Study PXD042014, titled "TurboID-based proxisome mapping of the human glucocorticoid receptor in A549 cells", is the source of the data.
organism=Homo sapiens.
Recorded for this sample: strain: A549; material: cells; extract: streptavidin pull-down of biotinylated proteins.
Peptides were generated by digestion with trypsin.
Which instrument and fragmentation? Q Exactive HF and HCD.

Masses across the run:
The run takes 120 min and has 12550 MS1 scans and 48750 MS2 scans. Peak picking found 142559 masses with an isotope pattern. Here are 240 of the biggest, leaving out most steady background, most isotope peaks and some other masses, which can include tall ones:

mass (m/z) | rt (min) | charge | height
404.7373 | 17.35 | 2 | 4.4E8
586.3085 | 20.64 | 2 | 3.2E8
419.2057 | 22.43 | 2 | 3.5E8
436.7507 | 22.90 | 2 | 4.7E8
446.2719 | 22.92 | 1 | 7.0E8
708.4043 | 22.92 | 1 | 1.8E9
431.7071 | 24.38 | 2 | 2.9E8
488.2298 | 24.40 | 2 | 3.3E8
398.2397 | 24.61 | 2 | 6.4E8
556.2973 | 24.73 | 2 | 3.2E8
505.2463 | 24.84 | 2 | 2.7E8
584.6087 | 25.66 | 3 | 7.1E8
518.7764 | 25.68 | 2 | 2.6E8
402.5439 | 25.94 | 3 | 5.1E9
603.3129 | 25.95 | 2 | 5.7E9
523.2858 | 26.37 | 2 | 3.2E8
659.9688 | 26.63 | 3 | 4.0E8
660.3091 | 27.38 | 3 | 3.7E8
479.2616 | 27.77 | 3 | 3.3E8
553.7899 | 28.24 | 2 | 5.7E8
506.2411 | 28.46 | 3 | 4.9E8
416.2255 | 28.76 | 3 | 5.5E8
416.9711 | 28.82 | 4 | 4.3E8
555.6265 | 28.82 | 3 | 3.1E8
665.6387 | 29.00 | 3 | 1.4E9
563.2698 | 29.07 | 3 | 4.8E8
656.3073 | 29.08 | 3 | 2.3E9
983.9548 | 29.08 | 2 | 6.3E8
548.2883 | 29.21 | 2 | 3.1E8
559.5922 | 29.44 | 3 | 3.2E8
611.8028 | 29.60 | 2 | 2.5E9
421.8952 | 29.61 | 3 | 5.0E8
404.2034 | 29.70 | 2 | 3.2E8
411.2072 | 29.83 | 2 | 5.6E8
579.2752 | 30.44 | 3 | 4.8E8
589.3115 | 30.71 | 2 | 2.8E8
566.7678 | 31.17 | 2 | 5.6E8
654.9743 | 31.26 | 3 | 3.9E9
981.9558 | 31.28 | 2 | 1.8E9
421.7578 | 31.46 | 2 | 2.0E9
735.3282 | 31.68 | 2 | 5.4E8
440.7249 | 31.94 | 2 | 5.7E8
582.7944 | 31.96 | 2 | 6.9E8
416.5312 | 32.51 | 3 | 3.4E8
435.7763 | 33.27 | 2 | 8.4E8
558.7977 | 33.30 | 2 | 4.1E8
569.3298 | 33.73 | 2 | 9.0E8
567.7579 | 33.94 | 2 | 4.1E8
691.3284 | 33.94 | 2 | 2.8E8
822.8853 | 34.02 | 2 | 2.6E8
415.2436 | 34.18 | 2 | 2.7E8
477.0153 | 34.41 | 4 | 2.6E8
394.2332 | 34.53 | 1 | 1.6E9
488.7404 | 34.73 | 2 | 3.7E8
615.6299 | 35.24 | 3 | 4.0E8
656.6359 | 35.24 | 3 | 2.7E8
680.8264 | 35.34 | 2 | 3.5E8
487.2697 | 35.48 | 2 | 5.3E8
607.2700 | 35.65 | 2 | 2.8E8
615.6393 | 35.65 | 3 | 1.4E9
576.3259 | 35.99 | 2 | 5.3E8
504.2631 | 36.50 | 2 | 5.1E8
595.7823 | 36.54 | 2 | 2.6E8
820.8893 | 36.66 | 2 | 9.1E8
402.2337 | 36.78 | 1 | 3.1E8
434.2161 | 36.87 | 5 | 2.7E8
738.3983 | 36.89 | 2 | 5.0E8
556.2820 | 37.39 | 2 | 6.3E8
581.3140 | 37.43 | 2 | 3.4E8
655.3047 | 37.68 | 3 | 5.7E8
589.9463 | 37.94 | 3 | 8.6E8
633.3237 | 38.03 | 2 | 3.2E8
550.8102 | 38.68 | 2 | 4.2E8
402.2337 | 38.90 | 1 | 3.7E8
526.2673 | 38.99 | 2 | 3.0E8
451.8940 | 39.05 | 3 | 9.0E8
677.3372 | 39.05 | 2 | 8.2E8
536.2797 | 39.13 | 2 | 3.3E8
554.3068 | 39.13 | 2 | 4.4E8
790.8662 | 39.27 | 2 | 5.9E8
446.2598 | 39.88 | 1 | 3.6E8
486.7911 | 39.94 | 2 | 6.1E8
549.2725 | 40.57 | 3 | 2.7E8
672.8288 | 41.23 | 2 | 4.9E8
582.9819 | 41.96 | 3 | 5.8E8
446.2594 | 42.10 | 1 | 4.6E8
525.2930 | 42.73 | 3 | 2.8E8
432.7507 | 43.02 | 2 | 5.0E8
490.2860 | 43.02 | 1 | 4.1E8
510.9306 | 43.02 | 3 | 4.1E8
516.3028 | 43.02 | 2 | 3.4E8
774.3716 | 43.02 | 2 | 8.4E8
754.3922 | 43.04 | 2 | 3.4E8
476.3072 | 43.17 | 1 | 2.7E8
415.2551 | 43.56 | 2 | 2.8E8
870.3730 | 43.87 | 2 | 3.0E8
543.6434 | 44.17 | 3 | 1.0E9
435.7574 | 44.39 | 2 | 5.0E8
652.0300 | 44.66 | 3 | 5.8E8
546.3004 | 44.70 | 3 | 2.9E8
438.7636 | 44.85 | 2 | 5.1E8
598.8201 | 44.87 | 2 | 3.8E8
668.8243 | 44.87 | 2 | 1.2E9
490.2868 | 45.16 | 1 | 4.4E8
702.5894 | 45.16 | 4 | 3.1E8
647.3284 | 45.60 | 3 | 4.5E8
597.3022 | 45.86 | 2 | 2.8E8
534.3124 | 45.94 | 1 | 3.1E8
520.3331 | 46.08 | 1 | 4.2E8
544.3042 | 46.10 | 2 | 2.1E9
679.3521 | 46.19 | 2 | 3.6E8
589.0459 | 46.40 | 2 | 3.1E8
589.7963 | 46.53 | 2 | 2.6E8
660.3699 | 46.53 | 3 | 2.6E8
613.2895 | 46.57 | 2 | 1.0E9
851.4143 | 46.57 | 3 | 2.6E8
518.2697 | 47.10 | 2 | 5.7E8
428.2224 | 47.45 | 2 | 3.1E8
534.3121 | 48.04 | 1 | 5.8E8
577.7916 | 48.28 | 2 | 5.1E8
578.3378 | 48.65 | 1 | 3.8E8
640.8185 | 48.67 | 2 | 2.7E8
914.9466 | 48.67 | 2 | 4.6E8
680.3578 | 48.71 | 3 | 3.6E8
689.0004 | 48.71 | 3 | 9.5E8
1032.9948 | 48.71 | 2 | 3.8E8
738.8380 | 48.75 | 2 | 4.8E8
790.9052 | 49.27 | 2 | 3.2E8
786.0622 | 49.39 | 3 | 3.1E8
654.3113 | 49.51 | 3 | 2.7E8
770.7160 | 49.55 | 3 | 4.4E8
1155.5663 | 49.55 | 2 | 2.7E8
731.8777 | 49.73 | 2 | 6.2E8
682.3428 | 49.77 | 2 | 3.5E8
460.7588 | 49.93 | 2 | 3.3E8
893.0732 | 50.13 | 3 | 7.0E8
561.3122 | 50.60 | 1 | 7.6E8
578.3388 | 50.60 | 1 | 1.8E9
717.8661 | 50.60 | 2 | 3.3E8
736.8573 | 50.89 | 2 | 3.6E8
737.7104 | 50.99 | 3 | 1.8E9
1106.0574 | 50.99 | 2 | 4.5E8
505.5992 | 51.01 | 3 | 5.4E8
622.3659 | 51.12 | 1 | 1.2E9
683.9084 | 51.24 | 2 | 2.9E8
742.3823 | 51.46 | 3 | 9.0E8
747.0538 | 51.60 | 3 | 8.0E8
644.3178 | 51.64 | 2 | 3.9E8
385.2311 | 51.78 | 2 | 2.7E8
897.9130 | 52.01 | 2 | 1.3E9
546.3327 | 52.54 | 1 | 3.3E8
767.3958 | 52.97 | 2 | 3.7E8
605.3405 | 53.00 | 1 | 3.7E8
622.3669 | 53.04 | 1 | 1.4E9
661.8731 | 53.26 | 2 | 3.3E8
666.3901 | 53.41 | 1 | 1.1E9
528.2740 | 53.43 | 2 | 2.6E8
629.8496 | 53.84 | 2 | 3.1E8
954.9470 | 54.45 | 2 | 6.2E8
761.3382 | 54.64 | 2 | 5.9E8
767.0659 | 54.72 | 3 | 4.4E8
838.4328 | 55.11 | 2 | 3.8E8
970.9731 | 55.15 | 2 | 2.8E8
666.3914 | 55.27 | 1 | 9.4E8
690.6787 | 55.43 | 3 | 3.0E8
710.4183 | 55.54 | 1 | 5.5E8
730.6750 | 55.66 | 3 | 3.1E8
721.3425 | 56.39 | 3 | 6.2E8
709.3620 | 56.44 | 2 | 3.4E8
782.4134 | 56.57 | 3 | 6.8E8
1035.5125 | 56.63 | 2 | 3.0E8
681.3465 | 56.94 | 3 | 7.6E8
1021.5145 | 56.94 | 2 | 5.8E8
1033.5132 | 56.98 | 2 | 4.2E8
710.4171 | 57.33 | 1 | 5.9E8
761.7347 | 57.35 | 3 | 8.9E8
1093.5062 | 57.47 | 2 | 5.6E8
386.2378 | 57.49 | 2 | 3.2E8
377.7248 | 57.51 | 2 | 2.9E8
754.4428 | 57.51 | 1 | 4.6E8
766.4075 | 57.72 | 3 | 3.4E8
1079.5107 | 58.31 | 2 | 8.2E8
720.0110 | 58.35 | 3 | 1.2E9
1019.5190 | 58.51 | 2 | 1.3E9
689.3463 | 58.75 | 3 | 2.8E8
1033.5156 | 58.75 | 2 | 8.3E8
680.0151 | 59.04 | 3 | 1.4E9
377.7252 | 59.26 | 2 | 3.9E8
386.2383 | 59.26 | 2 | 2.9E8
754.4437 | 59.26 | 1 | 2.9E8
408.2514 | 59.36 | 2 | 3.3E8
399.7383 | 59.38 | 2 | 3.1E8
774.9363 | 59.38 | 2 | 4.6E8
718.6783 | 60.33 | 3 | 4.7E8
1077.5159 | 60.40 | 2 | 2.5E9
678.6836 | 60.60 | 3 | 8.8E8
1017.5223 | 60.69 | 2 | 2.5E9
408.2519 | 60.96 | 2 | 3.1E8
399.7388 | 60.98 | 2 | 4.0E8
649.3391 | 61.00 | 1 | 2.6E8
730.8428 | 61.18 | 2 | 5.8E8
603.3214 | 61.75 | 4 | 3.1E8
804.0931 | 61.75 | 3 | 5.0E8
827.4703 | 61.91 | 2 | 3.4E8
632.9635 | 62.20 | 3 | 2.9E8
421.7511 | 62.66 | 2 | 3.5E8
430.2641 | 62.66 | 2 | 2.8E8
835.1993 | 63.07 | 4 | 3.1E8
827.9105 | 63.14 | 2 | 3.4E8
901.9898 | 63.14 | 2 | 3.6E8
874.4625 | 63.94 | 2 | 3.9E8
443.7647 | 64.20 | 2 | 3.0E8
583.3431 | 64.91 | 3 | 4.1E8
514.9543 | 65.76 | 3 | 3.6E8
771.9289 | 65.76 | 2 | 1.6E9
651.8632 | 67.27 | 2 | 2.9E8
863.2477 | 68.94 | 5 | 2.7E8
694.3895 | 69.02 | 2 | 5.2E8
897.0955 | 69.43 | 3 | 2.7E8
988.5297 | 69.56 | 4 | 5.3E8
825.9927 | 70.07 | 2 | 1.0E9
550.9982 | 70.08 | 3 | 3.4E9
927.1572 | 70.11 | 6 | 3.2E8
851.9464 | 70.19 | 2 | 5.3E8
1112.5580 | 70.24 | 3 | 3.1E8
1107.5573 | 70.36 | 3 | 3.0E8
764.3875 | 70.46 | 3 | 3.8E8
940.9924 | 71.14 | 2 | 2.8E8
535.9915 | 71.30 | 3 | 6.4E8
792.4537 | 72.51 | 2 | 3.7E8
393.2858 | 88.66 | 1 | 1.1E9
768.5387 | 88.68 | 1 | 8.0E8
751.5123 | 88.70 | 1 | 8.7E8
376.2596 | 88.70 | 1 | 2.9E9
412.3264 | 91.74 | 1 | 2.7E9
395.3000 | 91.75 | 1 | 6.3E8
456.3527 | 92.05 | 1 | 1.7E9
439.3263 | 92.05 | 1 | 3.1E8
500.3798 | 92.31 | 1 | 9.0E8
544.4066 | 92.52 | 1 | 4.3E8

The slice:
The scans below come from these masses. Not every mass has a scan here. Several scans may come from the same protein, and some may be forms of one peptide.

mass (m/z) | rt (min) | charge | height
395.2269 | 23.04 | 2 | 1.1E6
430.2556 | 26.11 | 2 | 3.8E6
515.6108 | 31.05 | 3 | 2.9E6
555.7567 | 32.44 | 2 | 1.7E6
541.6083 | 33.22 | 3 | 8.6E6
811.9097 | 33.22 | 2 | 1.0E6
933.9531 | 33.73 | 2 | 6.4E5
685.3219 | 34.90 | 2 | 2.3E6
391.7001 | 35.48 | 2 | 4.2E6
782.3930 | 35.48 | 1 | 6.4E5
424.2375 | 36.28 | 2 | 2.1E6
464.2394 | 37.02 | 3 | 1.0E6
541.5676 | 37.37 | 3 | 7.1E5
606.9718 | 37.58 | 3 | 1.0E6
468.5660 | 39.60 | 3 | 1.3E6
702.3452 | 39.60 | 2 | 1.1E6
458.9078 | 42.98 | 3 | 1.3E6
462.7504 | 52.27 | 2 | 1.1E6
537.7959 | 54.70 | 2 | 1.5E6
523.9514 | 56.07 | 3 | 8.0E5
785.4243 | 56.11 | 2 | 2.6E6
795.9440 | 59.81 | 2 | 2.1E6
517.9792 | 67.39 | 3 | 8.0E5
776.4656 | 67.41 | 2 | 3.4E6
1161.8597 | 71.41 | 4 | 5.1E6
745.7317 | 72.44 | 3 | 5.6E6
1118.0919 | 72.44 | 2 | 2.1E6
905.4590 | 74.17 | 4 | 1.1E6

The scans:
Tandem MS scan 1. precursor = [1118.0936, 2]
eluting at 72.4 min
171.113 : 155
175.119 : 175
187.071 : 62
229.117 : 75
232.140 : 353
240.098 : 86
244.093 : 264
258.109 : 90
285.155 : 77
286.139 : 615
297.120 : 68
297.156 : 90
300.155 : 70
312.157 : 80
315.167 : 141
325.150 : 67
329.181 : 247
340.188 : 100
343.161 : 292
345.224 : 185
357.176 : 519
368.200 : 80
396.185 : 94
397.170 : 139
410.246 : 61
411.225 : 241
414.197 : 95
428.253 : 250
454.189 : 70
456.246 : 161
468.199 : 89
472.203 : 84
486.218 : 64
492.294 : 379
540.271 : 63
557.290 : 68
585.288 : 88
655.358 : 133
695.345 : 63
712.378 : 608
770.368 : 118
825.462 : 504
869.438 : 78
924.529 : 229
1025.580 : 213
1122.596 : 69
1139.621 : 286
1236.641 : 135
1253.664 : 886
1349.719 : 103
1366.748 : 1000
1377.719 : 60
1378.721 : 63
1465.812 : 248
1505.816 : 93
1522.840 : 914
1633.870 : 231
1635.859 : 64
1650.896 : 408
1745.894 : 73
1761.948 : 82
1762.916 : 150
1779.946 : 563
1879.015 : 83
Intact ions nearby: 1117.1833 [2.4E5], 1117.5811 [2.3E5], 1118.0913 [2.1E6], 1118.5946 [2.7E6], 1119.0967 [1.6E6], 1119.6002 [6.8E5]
Peptide call: LGDAVEQGVINNTVLGYFIGR 0.99
Source protein: Glycine--tRNA ligase (GARS1, P41250)
Annotated peaks: 171.113 is b2 | 175.119 is y1 | 187.071 is int(DA) | 229.117 is int(VE) | 232.140 is y2 | 240.098 is int(EQ-H2O) | 244.093 is int(GDA) | 258.109 is int(EQ) | 285.155 is int(QGV) | 286.139 is b3 | 297.156 is int(NTV-H2O) | 300.155 is int(AVE) | 315.167 is int(NTV) | 329.181 is a4 | 343.161 is int(GDAV) | 345.224 is y3 | 357.176 is b4 | 414.197 is int(VEQG) | 428.253 is a5 | 456.246 is b5 | 492.294 is y4 | 557.290 is a6 | 585.288 is b6 | 655.358 is y5 | 712.378 is y6 | 770.368 is b8 | 825.462 is y7 | 869.438 is b9 | 924.529 is y8 | 1025.580 is y9 | 1122.596 is y10-NH3 | 1139.621 is y10 | 1236.641 is y11-NH3 | 1253.664 is y11 | 1349.719 is y12-NH3 | 1366.748 is y12 | 1465.812 is y13 | 1522.840 is y14 | 1633.870 is y15-NH3 | 1650.896 is y15 | 1762.916 is y16-NH3 | 1779.946 is y16 | 1879.015 is y17

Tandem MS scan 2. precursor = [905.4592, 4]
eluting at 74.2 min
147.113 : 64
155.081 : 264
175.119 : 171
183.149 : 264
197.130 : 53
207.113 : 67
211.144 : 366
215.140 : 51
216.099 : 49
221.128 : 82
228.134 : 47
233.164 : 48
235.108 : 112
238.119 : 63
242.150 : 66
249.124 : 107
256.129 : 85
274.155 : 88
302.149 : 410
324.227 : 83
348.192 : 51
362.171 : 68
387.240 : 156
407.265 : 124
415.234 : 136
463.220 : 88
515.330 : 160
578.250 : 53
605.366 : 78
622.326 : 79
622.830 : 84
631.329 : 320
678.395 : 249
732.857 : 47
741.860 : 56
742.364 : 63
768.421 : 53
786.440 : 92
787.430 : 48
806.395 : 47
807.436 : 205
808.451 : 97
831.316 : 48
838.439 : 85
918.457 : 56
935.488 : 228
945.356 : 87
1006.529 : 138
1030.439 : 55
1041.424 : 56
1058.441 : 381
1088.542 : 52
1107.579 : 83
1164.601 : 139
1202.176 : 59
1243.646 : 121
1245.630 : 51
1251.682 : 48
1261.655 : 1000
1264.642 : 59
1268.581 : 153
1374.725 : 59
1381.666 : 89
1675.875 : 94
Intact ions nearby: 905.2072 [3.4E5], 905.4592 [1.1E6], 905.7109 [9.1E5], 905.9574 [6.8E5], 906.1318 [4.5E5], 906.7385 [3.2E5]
Peptide call: SLFVGHM[Oxidation]DYKYLRWQVVDTPGILDHPLEDR selected as M+3 0.55; something else 0.45
Source protein: GTP-binding protein 4 (GTPBP4, Q9BZE4), if the peptide is right
Annotated peaks: 175.119 is y1 | 238.119 is int(TPG-H2O) | 256.129 is int(TPG) | 348.192 is b3 | 622.326 is y11-H2O++ | 622.830 is y11-H2O++ 13C | 631.329 is y11++ | 838.439 is y15++ | 1107.579 is y9 | 1164.601 is y10 | 1243.646 is y11-H2O | 1261.655 is y11 | 1675.875 is y15

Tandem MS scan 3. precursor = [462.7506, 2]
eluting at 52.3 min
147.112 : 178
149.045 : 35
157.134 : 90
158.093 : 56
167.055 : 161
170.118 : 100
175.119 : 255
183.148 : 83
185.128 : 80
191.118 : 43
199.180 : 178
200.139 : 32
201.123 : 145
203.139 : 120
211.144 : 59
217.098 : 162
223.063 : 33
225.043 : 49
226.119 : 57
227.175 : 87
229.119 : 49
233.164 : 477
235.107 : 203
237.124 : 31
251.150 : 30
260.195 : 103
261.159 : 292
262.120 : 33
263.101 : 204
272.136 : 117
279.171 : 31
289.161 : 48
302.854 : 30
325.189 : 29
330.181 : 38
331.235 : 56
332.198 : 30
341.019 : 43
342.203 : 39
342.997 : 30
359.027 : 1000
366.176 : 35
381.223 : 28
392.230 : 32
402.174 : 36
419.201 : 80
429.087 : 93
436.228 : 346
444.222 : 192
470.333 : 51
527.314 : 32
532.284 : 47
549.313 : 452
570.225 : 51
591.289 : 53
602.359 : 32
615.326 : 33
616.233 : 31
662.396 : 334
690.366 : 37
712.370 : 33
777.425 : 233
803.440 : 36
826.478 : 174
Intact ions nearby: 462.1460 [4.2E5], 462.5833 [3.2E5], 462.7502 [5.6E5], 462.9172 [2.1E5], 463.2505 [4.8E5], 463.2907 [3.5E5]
Peptide call: FDILFNR 0.99
Source protein: CWF19-like protein 1 (CWF19L1, Q69YN2)
Annotated peaks: 158.093 is y1-NH3 | 175.119 is y1 | 235.107 is a2 | 263.101 is b2 | 272.136 is y2-NH3 | 289.161 is y2 | 342.203 is int(DIL) | 419.201 is y3-NH3 | 436.228 is y3 | 532.284 is y4-NH3 | 549.313 is y4 | 662.396 is y5 | 777.425 is y6

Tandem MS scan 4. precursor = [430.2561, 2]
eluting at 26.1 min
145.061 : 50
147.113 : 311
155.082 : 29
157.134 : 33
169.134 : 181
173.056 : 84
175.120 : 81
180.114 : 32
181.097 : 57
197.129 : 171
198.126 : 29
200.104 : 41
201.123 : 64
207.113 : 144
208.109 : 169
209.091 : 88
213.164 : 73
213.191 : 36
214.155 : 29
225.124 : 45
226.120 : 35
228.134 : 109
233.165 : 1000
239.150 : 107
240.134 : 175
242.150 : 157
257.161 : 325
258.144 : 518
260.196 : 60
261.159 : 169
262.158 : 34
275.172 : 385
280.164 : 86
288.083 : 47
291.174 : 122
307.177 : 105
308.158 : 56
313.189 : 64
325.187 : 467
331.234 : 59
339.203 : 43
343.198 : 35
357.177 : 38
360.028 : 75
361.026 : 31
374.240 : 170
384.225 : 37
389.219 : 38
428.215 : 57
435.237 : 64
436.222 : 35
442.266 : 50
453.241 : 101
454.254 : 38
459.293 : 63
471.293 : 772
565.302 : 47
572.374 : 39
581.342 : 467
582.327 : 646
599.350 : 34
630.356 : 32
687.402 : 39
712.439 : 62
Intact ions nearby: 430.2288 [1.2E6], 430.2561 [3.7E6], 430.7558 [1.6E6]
Peptide call: FLQPVQK 0.99
Source protein: Protein transport protein Sec23A (SEC23A, Q15436)
Annotated peaks: 147.113 is y1 | 169.134 is int(PV-CO) | 197.129 is int(PV) | 198.126 is int(QP-CO) | 214.155 is int(LQ-CO) | 226.120 is int(QP) | 228.134 is int(VQ) | 233.165 is a2 | 242.150 is int(LQ) | 257.161 is y2-H2O | 258.144 is y2-NH3 | 261.159 is b2 | 275.172 is y2 | 325.187 is int(QPV) | 339.203 is int(LQP) | 374.240 is y3 | 389.219 is b3 | 471.293 is y4 | 582.327 is y5-NH3 | 599.350 is y5 | 712.439 is y6

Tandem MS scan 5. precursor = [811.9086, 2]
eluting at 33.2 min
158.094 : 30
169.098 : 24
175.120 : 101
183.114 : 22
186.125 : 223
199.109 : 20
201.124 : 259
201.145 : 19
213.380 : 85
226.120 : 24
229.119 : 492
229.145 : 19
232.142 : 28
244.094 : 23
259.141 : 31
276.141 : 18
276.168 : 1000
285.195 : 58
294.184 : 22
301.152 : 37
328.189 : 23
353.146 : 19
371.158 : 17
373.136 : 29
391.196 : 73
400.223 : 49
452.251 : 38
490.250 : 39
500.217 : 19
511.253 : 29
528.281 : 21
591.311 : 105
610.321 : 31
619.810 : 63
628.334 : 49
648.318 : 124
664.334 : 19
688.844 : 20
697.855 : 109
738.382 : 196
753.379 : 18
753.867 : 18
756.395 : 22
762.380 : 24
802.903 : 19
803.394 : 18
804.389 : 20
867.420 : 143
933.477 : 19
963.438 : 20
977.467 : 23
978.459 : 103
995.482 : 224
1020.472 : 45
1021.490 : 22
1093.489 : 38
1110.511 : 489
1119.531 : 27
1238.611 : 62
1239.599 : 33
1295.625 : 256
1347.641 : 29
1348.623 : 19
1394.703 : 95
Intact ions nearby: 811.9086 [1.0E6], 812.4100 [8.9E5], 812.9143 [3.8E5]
Peptide call: VEVGKDQEFTVDTR 0.99
Source protein: Filamin-B (FLNB, O75369)
Annotated peaks: 158.094 is y1-NH3 | 175.120 is y1 | 186.125 is int(GK) | 201.124 is a2 | 229.119 is b2 | 244.094 is int(DQ) | 259.141 is y2-NH3 | 276.168 is y2 | 285.195 is int(VGK) | 301.152 is int(GKD) | 328.189 is b3 | 373.136 is int(DQE) | 391.196 is y3 | 400.223 is int(VGKD) | 591.311 is y5 | 610.321 is b6-H2O | 619.810 is y10++ | 628.334 is b6 | 648.318 is y11++ | 688.844 is y12-H2O++ | 697.855 is y12++ | 738.382 is y6 | 753.379 is y13-H2O++ | 753.867 is y13-NH3++ | 756.395 is b7 | 762.380 is y13++ | 802.903 is parent-H2O++ | 803.394 is parent-NH3++ | 867.420 is y7 | 977.467 is y8-H2O | 978.459 is y8-NH3 | 995.482 is y8 | 1093.489 is y9-NH3 | 1110.511 is y9 | 1238.611 is y10 | 1295.625 is y11 | 1347.641 is b12 | 1394.703 is y12

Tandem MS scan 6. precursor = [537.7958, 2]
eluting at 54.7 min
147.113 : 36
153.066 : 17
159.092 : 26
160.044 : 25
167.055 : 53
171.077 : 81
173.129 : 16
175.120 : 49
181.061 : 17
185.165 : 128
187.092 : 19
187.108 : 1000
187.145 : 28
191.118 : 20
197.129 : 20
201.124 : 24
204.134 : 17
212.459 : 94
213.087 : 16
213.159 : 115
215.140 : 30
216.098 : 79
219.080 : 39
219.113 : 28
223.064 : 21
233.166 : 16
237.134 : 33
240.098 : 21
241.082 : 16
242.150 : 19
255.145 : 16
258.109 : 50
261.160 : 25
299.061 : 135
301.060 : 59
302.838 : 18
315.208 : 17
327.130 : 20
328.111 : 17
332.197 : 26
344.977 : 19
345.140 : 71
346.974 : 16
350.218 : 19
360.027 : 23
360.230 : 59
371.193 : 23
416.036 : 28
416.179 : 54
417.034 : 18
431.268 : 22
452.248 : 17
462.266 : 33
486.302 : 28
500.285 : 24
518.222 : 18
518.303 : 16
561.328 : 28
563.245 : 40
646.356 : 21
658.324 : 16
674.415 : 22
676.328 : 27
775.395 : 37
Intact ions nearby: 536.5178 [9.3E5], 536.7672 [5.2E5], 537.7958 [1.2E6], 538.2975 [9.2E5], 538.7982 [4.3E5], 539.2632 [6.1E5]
Peptide call: VLFASQEIPA 0.99
Source protein: Filamin-B (FLNB, O75369)
Annotated peaks: 185.165 is a2 | 187.108 is y2 | 191.118 is int(FA-CO) | 213.159 is b2 | 216.098 is int(SQ) | 219.113 is int(FA) | 233.166 is int(LF-CO) | 240.098 is int(QE-H2O) | 258.109 is int(QE) | 261.160 is int(LF) | 327.130 is int(SQE-H2O) | 332.197 is int(LFA) | 345.140 is int(SQE) | 360.230 is b3 | 371.193 is int(QEI) | 416.179 is int(ASQE) | 431.268 is b4 | 500.285 is b5-H2O | 518.303 is b5 | 646.356 is b6 | 775.395 is b7

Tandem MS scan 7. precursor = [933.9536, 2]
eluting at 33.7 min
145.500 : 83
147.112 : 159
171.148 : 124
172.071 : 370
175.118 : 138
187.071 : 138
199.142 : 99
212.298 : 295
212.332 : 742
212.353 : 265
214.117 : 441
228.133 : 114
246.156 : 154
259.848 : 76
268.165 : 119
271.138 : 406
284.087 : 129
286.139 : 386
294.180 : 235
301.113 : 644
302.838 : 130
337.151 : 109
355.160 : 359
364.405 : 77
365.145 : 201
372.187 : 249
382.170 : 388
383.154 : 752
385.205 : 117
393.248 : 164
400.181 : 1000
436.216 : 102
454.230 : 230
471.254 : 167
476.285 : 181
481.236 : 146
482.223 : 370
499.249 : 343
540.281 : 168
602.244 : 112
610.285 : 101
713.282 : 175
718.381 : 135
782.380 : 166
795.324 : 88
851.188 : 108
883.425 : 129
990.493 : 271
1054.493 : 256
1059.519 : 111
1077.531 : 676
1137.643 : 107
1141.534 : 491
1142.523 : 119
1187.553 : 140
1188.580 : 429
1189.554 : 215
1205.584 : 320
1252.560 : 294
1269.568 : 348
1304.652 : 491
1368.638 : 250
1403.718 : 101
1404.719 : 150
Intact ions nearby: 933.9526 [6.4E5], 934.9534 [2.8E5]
Peptide call: VNGEVVQSGNTNQM[Oxidation]VFK 0.98
Source protein: Oxaloacetate tautomerase FAHD2A, mitochondrial (FAHD2A, Q96GK7)
Annotated peaks: 147.112 is y1 | 171.148 is int(VV-CO) | 172.071 is int(NG) | 187.071 is int(GE) | 199.142 is int(VV) | 214.117 is b2 | 228.133 is int(VQ) | 271.138 is b3 | 286.139 is int(GEV) | 294.180 is y2 | 301.113 is int(NGE) | 372.187 is a4 | 382.170 is b4-H2O | 383.154 is b4-NH3 | 385.205 is int(GEVV) | 393.248 is y3 | 400.181 is b4 | 471.254 is a5 | 476.285 is y4-CH4SO | 481.236 is b5-H2O | 482.223 is b5-NH3 | 499.249 is b5 | 540.281 is y4 | 718.381 is y6-CH4SO | 782.380 is y6 | 883.425 is y7 | 990.493 is y9-CH4SO | 1054.493 is y9 | 1077.531 is y10-CH4SO | 1141.534 is y10 | 1205.584 is y11-CH4SO | 1252.560 is y11-NH3 | 1269.568 is y11 | 1304.652 is y12-CH4SO | 1368.638 is y12 | 1403.718 is y13-CH4SO | 1404.719 is y13-CH4SO 13C

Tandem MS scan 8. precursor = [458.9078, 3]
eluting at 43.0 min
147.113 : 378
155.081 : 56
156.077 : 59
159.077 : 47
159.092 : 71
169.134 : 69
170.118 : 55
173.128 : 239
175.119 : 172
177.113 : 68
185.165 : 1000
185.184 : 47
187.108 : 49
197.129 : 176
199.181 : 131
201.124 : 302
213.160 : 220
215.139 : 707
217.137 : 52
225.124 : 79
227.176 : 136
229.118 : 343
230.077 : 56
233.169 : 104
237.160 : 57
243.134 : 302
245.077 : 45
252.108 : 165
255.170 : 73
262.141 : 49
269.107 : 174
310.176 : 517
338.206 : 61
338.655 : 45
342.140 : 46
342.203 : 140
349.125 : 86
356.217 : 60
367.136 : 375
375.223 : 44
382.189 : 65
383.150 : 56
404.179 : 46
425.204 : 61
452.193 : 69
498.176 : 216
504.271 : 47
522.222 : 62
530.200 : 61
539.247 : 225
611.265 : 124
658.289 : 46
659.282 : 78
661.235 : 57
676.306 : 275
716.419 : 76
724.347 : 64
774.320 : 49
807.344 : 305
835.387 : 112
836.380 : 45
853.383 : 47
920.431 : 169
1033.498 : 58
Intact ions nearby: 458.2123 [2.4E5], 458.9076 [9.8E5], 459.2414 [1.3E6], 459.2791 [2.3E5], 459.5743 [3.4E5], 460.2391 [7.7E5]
Peptide call: LVELLMHNDYK 0.99
Source protein: Importin subunit alpha-5 (KPNA1, P52294) (or a close relative)
Annotated peaks: 147.113 is y1 | 185.165 is a2 | 213.160 is b2 | 310.176 is y2 | 338.206 is int(ELL-H2O) | 338.655 is y5++ | 342.203 is b3 | 356.217 is int(ELL) | 367.136 is int(HND) | 382.189 is int(LMH) | 383.150 is int(MHN) | 404.179 is y6++ | 425.204 is y3 | 498.176 is int(MHND) | 522.222 is y4-NH3 | 530.200 is int(HNDY) | 539.247 is y4 | 658.289 is y5-H2O | 659.282 is y5-NH3 | 676.306 is y5 | 807.344 is y6 | 920.431 is y7

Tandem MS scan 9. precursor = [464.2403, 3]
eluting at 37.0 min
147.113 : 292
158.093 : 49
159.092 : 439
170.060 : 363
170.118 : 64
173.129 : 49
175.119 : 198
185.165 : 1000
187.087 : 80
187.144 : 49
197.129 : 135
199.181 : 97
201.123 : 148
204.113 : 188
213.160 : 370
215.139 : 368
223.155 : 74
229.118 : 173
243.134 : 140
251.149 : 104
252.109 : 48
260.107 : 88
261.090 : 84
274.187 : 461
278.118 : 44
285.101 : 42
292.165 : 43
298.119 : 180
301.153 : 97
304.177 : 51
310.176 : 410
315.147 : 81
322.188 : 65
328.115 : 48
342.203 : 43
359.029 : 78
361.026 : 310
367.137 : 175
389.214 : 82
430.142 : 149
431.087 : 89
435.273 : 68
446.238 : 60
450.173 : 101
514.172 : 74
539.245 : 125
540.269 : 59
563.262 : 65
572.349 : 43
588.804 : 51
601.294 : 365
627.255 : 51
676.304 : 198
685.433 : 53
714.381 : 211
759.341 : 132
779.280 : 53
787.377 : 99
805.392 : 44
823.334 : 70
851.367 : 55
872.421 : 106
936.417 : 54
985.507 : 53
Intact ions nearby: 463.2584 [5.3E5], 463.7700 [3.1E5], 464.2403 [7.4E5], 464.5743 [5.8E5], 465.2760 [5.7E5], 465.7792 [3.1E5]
Compared with scan 8, this peptide measures about 16.00 Da heavier. Recurring here: that scan's b2, b3, y1, y2, y4 and y5. Moved by the same mass: scan 8's y6 to 823.334, y7 to 936.417.
Peptide call: LVELLM[Oxidation]HNDYK 0.99
Source protein: Importin subunit alpha-5 (KPNA1, P52294) (or a close relative)
Annotated peaks: 147.113 is y1 | 185.165 is a2 | 213.160 is b2 | 292.165 is y2-H2O | 310.176 is y2 | 342.203 is b3 | 367.137 is int(HND) | 514.172 is int(M[Oxidation]HND) | 539.245 is y4 | 676.304 is y5 | 759.341 is y6-CH4SO | 823.334 is y6 | 872.421 is y7-CH4SO | 936.417 is y7 | 985.507 is y8-CH4SO

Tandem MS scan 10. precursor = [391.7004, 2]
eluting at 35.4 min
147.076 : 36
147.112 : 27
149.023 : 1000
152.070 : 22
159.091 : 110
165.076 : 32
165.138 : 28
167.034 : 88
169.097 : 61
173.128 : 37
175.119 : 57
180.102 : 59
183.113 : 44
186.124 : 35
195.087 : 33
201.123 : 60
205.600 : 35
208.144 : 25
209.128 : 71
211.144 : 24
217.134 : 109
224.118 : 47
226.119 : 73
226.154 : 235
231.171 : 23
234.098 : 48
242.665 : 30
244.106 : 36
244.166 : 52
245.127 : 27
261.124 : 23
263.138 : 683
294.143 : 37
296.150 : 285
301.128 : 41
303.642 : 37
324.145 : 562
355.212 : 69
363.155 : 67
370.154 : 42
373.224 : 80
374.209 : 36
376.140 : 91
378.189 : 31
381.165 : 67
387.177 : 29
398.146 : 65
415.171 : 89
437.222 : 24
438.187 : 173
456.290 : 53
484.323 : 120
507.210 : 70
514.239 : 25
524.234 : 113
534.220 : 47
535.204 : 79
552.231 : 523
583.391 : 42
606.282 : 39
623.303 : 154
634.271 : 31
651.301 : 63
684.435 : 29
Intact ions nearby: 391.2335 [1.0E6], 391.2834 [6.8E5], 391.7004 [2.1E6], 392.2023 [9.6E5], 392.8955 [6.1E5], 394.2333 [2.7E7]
Peptide call: HWGGNVL 0.95
Source protein: Large ribosomal subunit protein eL8 (RPL7A, P62424)
Annotated peaks: 159.091 is immonium W | 231.171 is y2 | 296.150 is a2 | 301.128 is int(WGG) | 324.145 is b2 | 363.155 is b3-H2O | 381.165 is b3 | 415.171 is int(WGGN) | 438.187 is b4 | 524.234 is a5 | 534.220 is b5-H2O | 535.204 is b5-NH3 | 552.231 is b5 | 623.303 is a6 | 634.271 is b6-NH3 | 651.301 is b6

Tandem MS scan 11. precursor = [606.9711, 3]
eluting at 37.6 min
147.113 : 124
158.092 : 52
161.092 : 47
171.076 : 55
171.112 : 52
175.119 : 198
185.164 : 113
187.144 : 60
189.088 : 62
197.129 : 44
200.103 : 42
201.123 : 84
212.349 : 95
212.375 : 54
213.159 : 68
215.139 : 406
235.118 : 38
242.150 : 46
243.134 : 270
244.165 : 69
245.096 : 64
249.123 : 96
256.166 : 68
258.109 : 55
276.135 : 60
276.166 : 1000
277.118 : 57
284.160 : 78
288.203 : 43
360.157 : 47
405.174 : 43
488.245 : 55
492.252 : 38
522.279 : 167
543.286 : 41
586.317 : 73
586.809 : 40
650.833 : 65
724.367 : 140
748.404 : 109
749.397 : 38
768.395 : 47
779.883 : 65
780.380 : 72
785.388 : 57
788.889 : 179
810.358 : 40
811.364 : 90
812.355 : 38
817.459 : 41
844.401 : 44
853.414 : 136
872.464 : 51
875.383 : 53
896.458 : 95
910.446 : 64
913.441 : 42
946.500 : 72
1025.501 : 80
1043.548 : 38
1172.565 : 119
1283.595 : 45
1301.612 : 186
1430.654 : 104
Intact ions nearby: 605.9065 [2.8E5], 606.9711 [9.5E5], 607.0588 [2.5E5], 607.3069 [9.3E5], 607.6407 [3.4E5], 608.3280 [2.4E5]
Peptide call: IEEFEQLQASRPDTR 0.99
Source protein: Chromodomain-helicase-DNA-binding protein 9 (CHD9, Q3L8U1)
Annotated peaks: 158.092 is y1-NH3 | 175.119 is y1 | 200.103 is int(QA) | 215.139 is a2 | 242.150 is int(QL) | 243.134 is b2 | 249.123 is int(EF-CO) | 258.109 is int(EQ) | 276.166 is y2 | 277.118 is int(EF) | 405.174 is int(FEQ) | 488.245 is y4 | 522.279 is y9++ | 586.317 is y10++ | 650.833 is y11++ | 724.367 is y12++ | 779.883 is y13-H2O++ | 780.380 is y13-NH3++ | 785.388 is y7-NH3 | 788.889 is y13++ | 844.401 is y14-H2O++ | 853.414 is y14++ | 913.441 is y8-NH3

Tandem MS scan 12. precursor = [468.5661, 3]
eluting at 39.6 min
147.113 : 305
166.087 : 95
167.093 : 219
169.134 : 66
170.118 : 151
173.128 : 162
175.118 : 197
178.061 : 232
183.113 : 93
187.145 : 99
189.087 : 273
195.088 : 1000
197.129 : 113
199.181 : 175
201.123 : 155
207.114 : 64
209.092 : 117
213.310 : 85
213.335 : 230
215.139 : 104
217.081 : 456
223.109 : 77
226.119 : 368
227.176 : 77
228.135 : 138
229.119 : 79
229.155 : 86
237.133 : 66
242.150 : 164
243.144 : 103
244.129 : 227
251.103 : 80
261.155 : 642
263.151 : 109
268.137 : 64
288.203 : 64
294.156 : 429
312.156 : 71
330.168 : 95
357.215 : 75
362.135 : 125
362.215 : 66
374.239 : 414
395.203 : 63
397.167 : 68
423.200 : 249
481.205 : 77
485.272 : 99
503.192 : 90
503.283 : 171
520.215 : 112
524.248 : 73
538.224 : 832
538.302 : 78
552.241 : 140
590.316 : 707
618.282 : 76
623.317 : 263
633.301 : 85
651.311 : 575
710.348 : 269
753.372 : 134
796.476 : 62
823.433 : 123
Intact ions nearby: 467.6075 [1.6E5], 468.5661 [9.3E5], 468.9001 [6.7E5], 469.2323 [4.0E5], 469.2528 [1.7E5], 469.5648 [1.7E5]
Peptide call: GHVEDLYSELNK 0.99
Source protein: 1,25-dihydroxyvitamin D(3) 24-hydroxylase, mitochondrial (CYP24A1, Q07973)
Annotated peaks: 147.113 is y1 | 167.093 is a2 | 189.087 is int(SE-CO) | 195.088 is b2 | 201.123 is int(VE-CO) | 217.081 is int(SE) | 223.109 is int(YS-CO) | 228.135 is int(LN) | 229.119 is int(VE) | 237.133 is int(HV) | 243.144 is y2-H2O | 244.129 is y2-NH3 | 251.103 is int(YS) | 261.155 is y2 | 294.156 is b3 | 312.156 is int(SEL-H2O) | 330.168 is int(SEL) | 357.215 is y3-NH3 | 374.239 is y3 | 395.203 is a4 | 423.200 is b4 | 481.205 is int(HVED) | 485.272 is y4-H2O | 503.283 is y4 | 520.215 is b5-H2O | 538.224 is b5 | 590.316 is y5 | 623.317 is a6 | 633.301 is b6-H2O | 651.311 is b6 | 753.372 is y6

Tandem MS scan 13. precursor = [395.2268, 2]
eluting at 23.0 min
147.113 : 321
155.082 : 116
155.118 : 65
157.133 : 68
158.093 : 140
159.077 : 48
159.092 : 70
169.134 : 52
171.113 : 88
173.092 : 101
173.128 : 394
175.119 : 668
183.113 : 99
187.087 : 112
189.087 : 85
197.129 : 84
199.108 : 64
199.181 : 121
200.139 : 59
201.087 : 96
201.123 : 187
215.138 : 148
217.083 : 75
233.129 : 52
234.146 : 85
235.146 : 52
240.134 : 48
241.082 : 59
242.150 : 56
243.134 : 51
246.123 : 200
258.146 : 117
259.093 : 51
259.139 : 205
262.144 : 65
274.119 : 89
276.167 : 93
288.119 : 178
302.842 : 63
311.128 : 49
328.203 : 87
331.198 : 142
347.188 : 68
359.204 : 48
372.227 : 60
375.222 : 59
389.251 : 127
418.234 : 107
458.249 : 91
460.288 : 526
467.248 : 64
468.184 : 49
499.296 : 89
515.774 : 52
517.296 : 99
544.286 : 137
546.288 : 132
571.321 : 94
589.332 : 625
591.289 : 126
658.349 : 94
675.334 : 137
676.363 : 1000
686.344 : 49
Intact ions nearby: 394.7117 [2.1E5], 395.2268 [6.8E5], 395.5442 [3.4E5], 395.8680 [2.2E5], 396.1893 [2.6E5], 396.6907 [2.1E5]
Peptide call: LSEALTR 0.99
Source protein: Glycine--tRNA ligase (GARS1, P41250)
Annotated peaks: 158.093 is y1-NH3 | 173.092 is int(EA-CO) | 173.128 is a2 | 175.119 is y1 | 183.113 is b2-H2O | 189.087 is int(SE-CO) | 197.129 is int(LT-H2O) | 201.087 is int(EA) | 201.123 is b2 | 215.138 is int(LT) | 217.083 is int(SE) | 259.139 is y2-NH3 | 276.167 is y2 | 288.119 is int(SEA) | 372.227 is y3-NH3 | 389.251 is y3 | 460.288 is y4 | 571.321 is y5-H2O | 589.332 is y5 | 658.349 is y6-H2O | 676.363 is y6

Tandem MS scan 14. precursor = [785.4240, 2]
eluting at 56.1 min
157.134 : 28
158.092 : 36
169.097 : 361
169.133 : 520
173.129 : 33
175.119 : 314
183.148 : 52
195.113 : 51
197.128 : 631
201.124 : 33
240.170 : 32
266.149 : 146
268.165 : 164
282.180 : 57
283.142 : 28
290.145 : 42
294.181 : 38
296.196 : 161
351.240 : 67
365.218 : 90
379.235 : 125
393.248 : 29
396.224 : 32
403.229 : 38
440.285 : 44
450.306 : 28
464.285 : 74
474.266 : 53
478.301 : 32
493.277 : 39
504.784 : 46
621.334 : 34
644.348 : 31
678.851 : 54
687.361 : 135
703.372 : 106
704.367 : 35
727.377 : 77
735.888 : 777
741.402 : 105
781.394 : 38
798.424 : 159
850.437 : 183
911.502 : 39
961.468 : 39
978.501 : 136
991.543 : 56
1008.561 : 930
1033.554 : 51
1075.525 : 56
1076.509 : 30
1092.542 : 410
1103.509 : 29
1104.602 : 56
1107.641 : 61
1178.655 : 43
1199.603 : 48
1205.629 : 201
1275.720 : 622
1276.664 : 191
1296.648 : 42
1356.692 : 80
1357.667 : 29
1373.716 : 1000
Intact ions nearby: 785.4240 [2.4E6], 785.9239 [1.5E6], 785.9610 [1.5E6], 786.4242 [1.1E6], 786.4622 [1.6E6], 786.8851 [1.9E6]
Peptide call: VPPAINQFTQALDR 0.99
Source protein: Large ribosomal subunit protein eL8 (RPL7A, P62424)
Annotated peaks: 158.092 is y1-NH3 | 169.097 is int(PA) | 169.133 is a2 | 175.119 is y1 | 195.113 is int(PP) | 197.128 is b2 | 266.149 is int(PPA) | 282.180 is int(PAI) | 290.145 is y2 | 294.181 is b3 | 365.218 is b4 | 379.235 is int(PPAI) | 396.224 is int(PAIN) | 403.229 is y3 | 450.306 is a5 | 474.266 is y4 | 478.301 is b5 | 493.277 is int(PPAIN) | 621.334 is int(PPAINQ) | 678.851 is y12-NH3++ | 687.361 is y12++ | 703.372 is y6 | 727.377 is y13-NH3++ | 735.888 is y13++ | 850.437 is y7 | 961.468 is y8-NH3 | 978.501 is y8 | 1075.525 is y9-NH3 | 1092.542 is y9 | 1205.629 is y10 | 1276.664 is y11 | 1356.692 is y12-NH3 | 1373.716 is y12

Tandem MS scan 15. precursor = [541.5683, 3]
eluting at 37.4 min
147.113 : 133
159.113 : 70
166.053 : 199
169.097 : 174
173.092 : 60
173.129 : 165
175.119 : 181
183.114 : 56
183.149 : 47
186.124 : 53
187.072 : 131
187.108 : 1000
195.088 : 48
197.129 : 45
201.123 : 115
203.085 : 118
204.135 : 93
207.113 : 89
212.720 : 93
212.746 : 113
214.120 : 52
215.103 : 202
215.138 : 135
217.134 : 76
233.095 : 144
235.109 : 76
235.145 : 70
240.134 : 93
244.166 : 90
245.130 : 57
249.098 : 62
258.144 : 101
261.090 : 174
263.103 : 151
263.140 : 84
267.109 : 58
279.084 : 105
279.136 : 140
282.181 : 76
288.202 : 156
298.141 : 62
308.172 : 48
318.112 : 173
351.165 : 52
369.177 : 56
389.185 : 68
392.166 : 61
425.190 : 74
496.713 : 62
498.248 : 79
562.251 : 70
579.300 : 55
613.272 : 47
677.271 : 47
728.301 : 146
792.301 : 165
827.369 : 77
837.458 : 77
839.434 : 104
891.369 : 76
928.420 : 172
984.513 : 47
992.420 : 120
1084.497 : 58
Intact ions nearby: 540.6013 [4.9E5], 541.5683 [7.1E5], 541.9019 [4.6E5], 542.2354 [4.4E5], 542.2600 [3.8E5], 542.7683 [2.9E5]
Peptide call: DVMEGVTVDDHM[Oxidation]MK 0.50; DVMEGVTVDDHMM[Oxidation]K 0.50
The doubt is over which residue is modified.
Source protein: DBIRD complex subunit ZNF326 (ZNF326, Q5BKZ1)
Annotated peaks under the best match: 147.113 is y1 | 187.108 is a2 | 215.103 is b2 | 240.134 is int(GVT-H2O) | 258.144 is int(GVT) | 318.112 is int(MEG) | 425.190 is y3 | 496.713 is y8++ | 498.248 is y4-CH4SO | 562.251 is y4 | 613.272 is b6-H2O | 677.271 is y5 | 728.301 is y6-CH4SO | 792.301 is y6 | 827.369 is y7-CH4SO | 891.369 is y7 | 928.420 is y8-CH4SO | 992.420 is y8

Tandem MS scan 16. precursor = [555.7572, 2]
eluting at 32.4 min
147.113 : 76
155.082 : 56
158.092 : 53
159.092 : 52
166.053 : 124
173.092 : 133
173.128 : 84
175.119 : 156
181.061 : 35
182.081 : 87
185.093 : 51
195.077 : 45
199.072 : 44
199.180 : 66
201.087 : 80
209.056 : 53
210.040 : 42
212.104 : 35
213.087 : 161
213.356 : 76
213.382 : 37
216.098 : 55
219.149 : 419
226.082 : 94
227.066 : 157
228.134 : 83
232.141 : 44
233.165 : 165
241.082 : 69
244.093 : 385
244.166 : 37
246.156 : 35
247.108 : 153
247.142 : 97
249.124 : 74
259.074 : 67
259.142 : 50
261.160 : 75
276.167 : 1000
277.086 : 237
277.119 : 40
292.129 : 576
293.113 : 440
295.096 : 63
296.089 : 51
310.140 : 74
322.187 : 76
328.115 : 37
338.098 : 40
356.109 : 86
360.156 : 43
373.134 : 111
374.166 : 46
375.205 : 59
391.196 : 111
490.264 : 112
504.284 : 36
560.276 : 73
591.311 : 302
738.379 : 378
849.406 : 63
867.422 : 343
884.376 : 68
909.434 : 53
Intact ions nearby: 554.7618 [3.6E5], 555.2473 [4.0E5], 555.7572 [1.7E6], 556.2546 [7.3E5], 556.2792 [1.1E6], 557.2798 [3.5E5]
Against scan 5, the neutral mass is about 512.30 Da lighter. The peaks in common include that scan's y1, y2, y3, y5, y6 and y7. Moved by the same mass: scan 5's b7 to 244.093 (b2 here).
Peptide call: DQEFTVDTR 0.99
Source protein: Filamin-B (FLNB, O75369)
Annotated peaks: 158.092 is y1-NH3 | 175.119 is y1 | 216.098 is a2 | 226.082 is b2-H2O | 227.066 is b2-NH3 | 244.093 is b2 | 249.124 is int(FT) | 259.142 is y2-NH3 | 276.167 is y2 | 277.119 is int(EF) | 356.109 is b3-NH3 | 373.134 is b3 | 374.166 is y3-NH3 | 391.196 is y3 | 490.264 is y4 | 591.311 is y5 | 738.379 is y6 | 849.406 is y7-H2O | 867.422 is y7

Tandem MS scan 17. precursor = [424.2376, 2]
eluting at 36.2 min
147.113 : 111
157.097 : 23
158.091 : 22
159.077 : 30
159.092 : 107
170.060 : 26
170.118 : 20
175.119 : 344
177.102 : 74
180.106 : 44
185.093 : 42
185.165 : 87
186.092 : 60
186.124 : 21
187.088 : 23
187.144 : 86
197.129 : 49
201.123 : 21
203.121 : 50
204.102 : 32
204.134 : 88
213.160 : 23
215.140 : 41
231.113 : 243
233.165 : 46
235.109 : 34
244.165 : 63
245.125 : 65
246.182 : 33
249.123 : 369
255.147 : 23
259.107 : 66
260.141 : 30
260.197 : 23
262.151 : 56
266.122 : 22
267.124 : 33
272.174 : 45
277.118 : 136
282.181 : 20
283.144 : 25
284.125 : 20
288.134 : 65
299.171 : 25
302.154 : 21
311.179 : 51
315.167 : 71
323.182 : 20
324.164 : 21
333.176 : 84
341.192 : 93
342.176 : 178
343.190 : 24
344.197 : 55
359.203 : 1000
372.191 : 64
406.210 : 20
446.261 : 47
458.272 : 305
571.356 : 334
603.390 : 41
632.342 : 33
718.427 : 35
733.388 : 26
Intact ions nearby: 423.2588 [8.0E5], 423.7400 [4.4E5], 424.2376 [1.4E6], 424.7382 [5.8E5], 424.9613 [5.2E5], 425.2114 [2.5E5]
Peptide call: EFLVPSR 0.99
Source protein: Aspartate--tRNA ligase, mitochondrial (DARS2, Q6PI48)
Annotated peaks: 157.097 is int(PS-CO) | 158.091 is y1-NH3 | 175.119 is y1 | 185.093 is int(PS) | 185.165 is int(LV-CO) | 197.129 is int(VP) | 213.160 is int(LV) | 245.125 is y2-NH3 | 249.123 is a2 | 259.107 is b2-H2O | 262.151 is y2 | 277.118 is b2 | 341.192 is y3-H2O | 342.176 is y3-NH3 | 359.203 is y3 | 372.191 is b3-H2O | 458.272 is y4 | 571.356 is y5 | 718.427 is y6

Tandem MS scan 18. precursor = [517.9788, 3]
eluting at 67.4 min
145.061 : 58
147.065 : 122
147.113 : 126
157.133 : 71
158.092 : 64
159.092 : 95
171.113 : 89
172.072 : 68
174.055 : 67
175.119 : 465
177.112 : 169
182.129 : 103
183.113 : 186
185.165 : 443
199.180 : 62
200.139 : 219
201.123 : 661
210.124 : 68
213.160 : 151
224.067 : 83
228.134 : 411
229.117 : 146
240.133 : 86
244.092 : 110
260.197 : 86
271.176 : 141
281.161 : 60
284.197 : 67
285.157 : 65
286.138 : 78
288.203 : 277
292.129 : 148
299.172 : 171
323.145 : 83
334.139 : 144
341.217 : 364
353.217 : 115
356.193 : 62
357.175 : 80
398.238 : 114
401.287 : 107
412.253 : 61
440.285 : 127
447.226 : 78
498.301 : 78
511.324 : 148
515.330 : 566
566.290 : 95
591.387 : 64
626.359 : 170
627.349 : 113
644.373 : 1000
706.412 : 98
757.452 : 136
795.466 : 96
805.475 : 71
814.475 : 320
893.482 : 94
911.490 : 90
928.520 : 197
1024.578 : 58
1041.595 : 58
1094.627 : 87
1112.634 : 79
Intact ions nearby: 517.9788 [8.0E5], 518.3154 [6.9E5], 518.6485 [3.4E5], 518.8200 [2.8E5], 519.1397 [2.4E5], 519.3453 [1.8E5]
Peptide call: IVQVALNGLENILR 0.99
Source protein: Importin subunit alpha-5 (KPNA1, P52294) (or a close relative)
Annotated peaks: 158.092 is y1-NH3 | 171.113 is int(VA) | 172.072 is int(NG) | 175.119 is y1 | 185.165 is a2 | 200.139 is int(VQ-CO) | 213.160 is b2 | 228.134 is int(VQ) | 244.092 is int(EN) | 271.176 is y2-NH3 | 284.197 is int(VAL) | 285.157 is int(LNG) | 288.203 is y2 | 299.172 is int(QVA) | 341.217 is b3 | 356.193 is int(ALNG) | 357.175 is int(LEN) | 398.238 is int(VQVA) | 401.287 is y3 | 412.253 is int(QVAL) | 440.285 is b4 | 498.301 is y4-NH3 | 511.324 is b5 | 515.330 is y4 | 626.359 is y5-H2O | 627.349 is y5-NH3 | 644.373 is y5 | 757.452 is y6 | 795.466 is b8 | 814.475 is y7 | 911.490 is y8-NH3 | 928.520 is y8 | 1024.578 is y9-NH3 | 1041.595 is y9 | 1094.627 is y10-H2O | 1112.634 is y10

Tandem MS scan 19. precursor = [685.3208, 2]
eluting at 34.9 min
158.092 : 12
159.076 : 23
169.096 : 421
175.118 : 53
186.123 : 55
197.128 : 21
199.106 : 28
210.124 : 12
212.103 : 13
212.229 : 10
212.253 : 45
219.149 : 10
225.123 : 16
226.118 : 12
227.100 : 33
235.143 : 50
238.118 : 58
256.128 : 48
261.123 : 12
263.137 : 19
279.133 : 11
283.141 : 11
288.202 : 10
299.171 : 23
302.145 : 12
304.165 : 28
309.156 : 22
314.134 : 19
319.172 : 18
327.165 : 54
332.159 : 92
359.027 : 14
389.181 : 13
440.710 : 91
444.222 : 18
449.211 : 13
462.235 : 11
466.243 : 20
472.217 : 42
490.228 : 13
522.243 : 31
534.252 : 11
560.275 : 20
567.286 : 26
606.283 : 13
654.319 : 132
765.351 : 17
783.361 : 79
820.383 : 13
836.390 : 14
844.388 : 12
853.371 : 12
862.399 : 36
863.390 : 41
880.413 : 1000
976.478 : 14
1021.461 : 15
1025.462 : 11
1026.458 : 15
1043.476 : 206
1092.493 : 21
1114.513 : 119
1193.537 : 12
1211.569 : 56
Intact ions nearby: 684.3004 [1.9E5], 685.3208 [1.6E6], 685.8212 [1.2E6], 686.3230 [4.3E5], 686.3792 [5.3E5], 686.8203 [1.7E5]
Peptide call: GTPAYPESTFGSR 0.99
Source protein: DBIRD complex subunit ZNF326 (ZNF326, Q5BKZ1)
Annotated peaks: 158.092 is y1-NH3 | 159.076 is b2 | 169.096 is int(PA) | 175.118 is y1 | 199.106 is int(TP) | 227.100 is int(PE) | 238.118 is b3-H2O | 256.128 is b3 | 261.123 is int(YP) | 299.171 is a4 | 302.145 is y3-NH3 | 309.156 is b4-H2O | 314.134 is int(PES) | 319.172 is y3 | 327.165 is b4 | 332.159 is int(PAY) | 440.710 is y8++ | 449.211 is y4-NH3 | 462.235 is a5 | 466.243 is y4 | 472.217 is b5-H2O | 490.228 is b5 | 522.243 is y9++ | 567.286 is y5 | 606.283 is y11++ | 654.319 is y6 | 765.351 is y7-H2O | 783.361 is y7 | 862.399 is y8-H2O | 863.390 is y8-NH3 | 880.413 is y8 | 1025.462 is y9-H2O | 1026.458 is y9-NH3 | 1043.476 is y9 | 1114.513 is y10 | 1211.569 is y11

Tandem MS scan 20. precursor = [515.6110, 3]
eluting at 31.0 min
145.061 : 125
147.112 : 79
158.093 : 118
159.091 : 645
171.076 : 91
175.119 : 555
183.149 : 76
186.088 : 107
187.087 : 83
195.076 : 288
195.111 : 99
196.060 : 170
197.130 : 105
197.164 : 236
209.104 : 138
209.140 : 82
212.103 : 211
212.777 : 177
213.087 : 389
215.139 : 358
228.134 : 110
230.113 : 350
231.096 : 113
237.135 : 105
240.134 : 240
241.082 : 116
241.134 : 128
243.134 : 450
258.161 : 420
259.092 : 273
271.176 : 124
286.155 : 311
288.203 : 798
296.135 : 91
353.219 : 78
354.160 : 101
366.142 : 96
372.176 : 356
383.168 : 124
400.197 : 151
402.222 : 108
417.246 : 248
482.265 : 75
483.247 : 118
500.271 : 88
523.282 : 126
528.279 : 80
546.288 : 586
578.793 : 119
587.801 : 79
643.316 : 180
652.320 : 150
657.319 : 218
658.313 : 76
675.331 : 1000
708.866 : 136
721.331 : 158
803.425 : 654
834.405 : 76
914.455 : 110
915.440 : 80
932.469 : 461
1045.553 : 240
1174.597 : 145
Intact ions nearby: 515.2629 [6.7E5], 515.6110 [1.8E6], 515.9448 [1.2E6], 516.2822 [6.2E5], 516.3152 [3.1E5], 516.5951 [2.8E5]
Peptide call: KLEELEKEEELR 0.99
Source protein: GTP-binding protein 4 (GTPBP4, Q9BZE4)
Annotated peaks: 158.093 is y1-NH3 | 175.119 is y1 | 215.139 is int(LE-CO) | 231.096 is int(EE-CO) | 241.082 is int(EE-H2O) | 243.134 is int(LE) | 259.092 is int(EE) | 271.176 is y2-NH3 | 288.203 is y2 | 353.219 is b3-H2O | 372.176 is int(LEE) | 417.246 is y3 | 482.265 is b4-H2O | 483.247 is b4-NH3 | 500.271 is b4 | 523.282 is y8++ | 528.279 is y4-H2O | 546.288 is y4 | 578.793 is y9-H2O++ | 587.801 is y9++ | 643.316 is y10-H2O++ | 652.320 is y10++ | 657.319 is y5-H2O | 675.331 is y5 | 708.866 is y11++ | 803.425 is y6 | 914.455 is y7-H2O | 915.440 is y7-NH3 | 932.469 is y7 | 1045.553 is y8 | 1174.597 is y9

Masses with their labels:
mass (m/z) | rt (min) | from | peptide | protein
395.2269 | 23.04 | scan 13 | LSEALTR | GARS1
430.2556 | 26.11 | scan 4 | FLQPVQK | SEC23A
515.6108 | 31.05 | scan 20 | KLEELEKEEELR | GTPBP4
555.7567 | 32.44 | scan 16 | DQEFTVDTR | FLNB
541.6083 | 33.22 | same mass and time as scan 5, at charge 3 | VEVGKDQEFTVDTR | FLNB
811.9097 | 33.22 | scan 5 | VEVGKDQEFTVDTR | FLNB
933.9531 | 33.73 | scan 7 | VNGEVVQSGNTNQM[Oxidation]VFK | FAHD2A
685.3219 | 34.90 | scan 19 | GTPAYPESTFGSR | ZNF326
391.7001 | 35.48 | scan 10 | HWGGNVL | RPL7A
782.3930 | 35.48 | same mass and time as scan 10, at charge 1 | HWGGNVL | RPL7A
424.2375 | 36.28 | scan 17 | EFLVPSR | DARS2
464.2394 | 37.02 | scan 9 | LVELLM[Oxidation]HNDYK | KPNA1 (or a close relative)
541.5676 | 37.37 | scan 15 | DVMEGVTVDDHM[Oxidation]MK (site uncertain) | ZNF326
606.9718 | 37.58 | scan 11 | IEEFEQLQASRPDTR | CHD9
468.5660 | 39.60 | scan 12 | GHVEDLYSELNK | CYP24A1
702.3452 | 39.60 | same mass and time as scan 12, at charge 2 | GHVEDLYSELNK | CYP24A1
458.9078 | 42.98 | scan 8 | LVELLMHNDYK | KPNA1 (or a close relative)
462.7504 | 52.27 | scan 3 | FDILFNR | CWF19L1
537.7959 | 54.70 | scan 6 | VLFASQEIPA | FLNB
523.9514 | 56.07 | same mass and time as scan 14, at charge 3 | VPPAINQFTQALDR | RPL7A
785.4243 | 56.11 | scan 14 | VPPAINQFTQALDR | RPL7A
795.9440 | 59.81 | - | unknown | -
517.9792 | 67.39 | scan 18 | IVQVALNGLENILR | KPNA1 (or a close relative)
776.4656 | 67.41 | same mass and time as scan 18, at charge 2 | IVQVALNGLENILR | KPNA1 (or a close relative)
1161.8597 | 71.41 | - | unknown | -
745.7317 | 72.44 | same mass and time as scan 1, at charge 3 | LGDAVEQGVINNTVLGYFIGR | GARS1
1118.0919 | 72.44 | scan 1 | LGDAVEQGVINNTVLGYFIGR | GARS1
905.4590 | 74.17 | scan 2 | SLFVGHM[Oxidation]DYKYLRWQVVDTPGILDHPLEDR selected as M+3 (uncertain) | GTPBP4, if the peptide is right

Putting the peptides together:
- Scans 1 and 13: 2 peptides of Glycine--tRNA ligase (GARS1, P41250). These scans cover residues 392-412 and 634-640 of its 739 residues.
- Scans 5, 6 and 16: 3 peptides of Filamin-B (FLNB, O75369). These scans cover residues 823-832 and 956-969 of its 2602 residues.
- Scans 8, 9 and 18: 2 peptides of Importin subunit alpha-5 (KPNA1, P52294). These scans cover residues 301-311 and 439-452 of its 538 residues. Each could also come from a close relative.
- Scans 10 and 14: 2 peptides of Large ribosomal subunit protein eL8 (RPL7A, P62424). These scans cover residues 76-89 and 236-242 of its 266 residues.
- Scans 15 and 19: 2 peptides of DBIRD complex subunit ZNF326 (ZNF326, Q5BKZ1). These scans cover residues 176-188 and 388-401 of its 582 residues.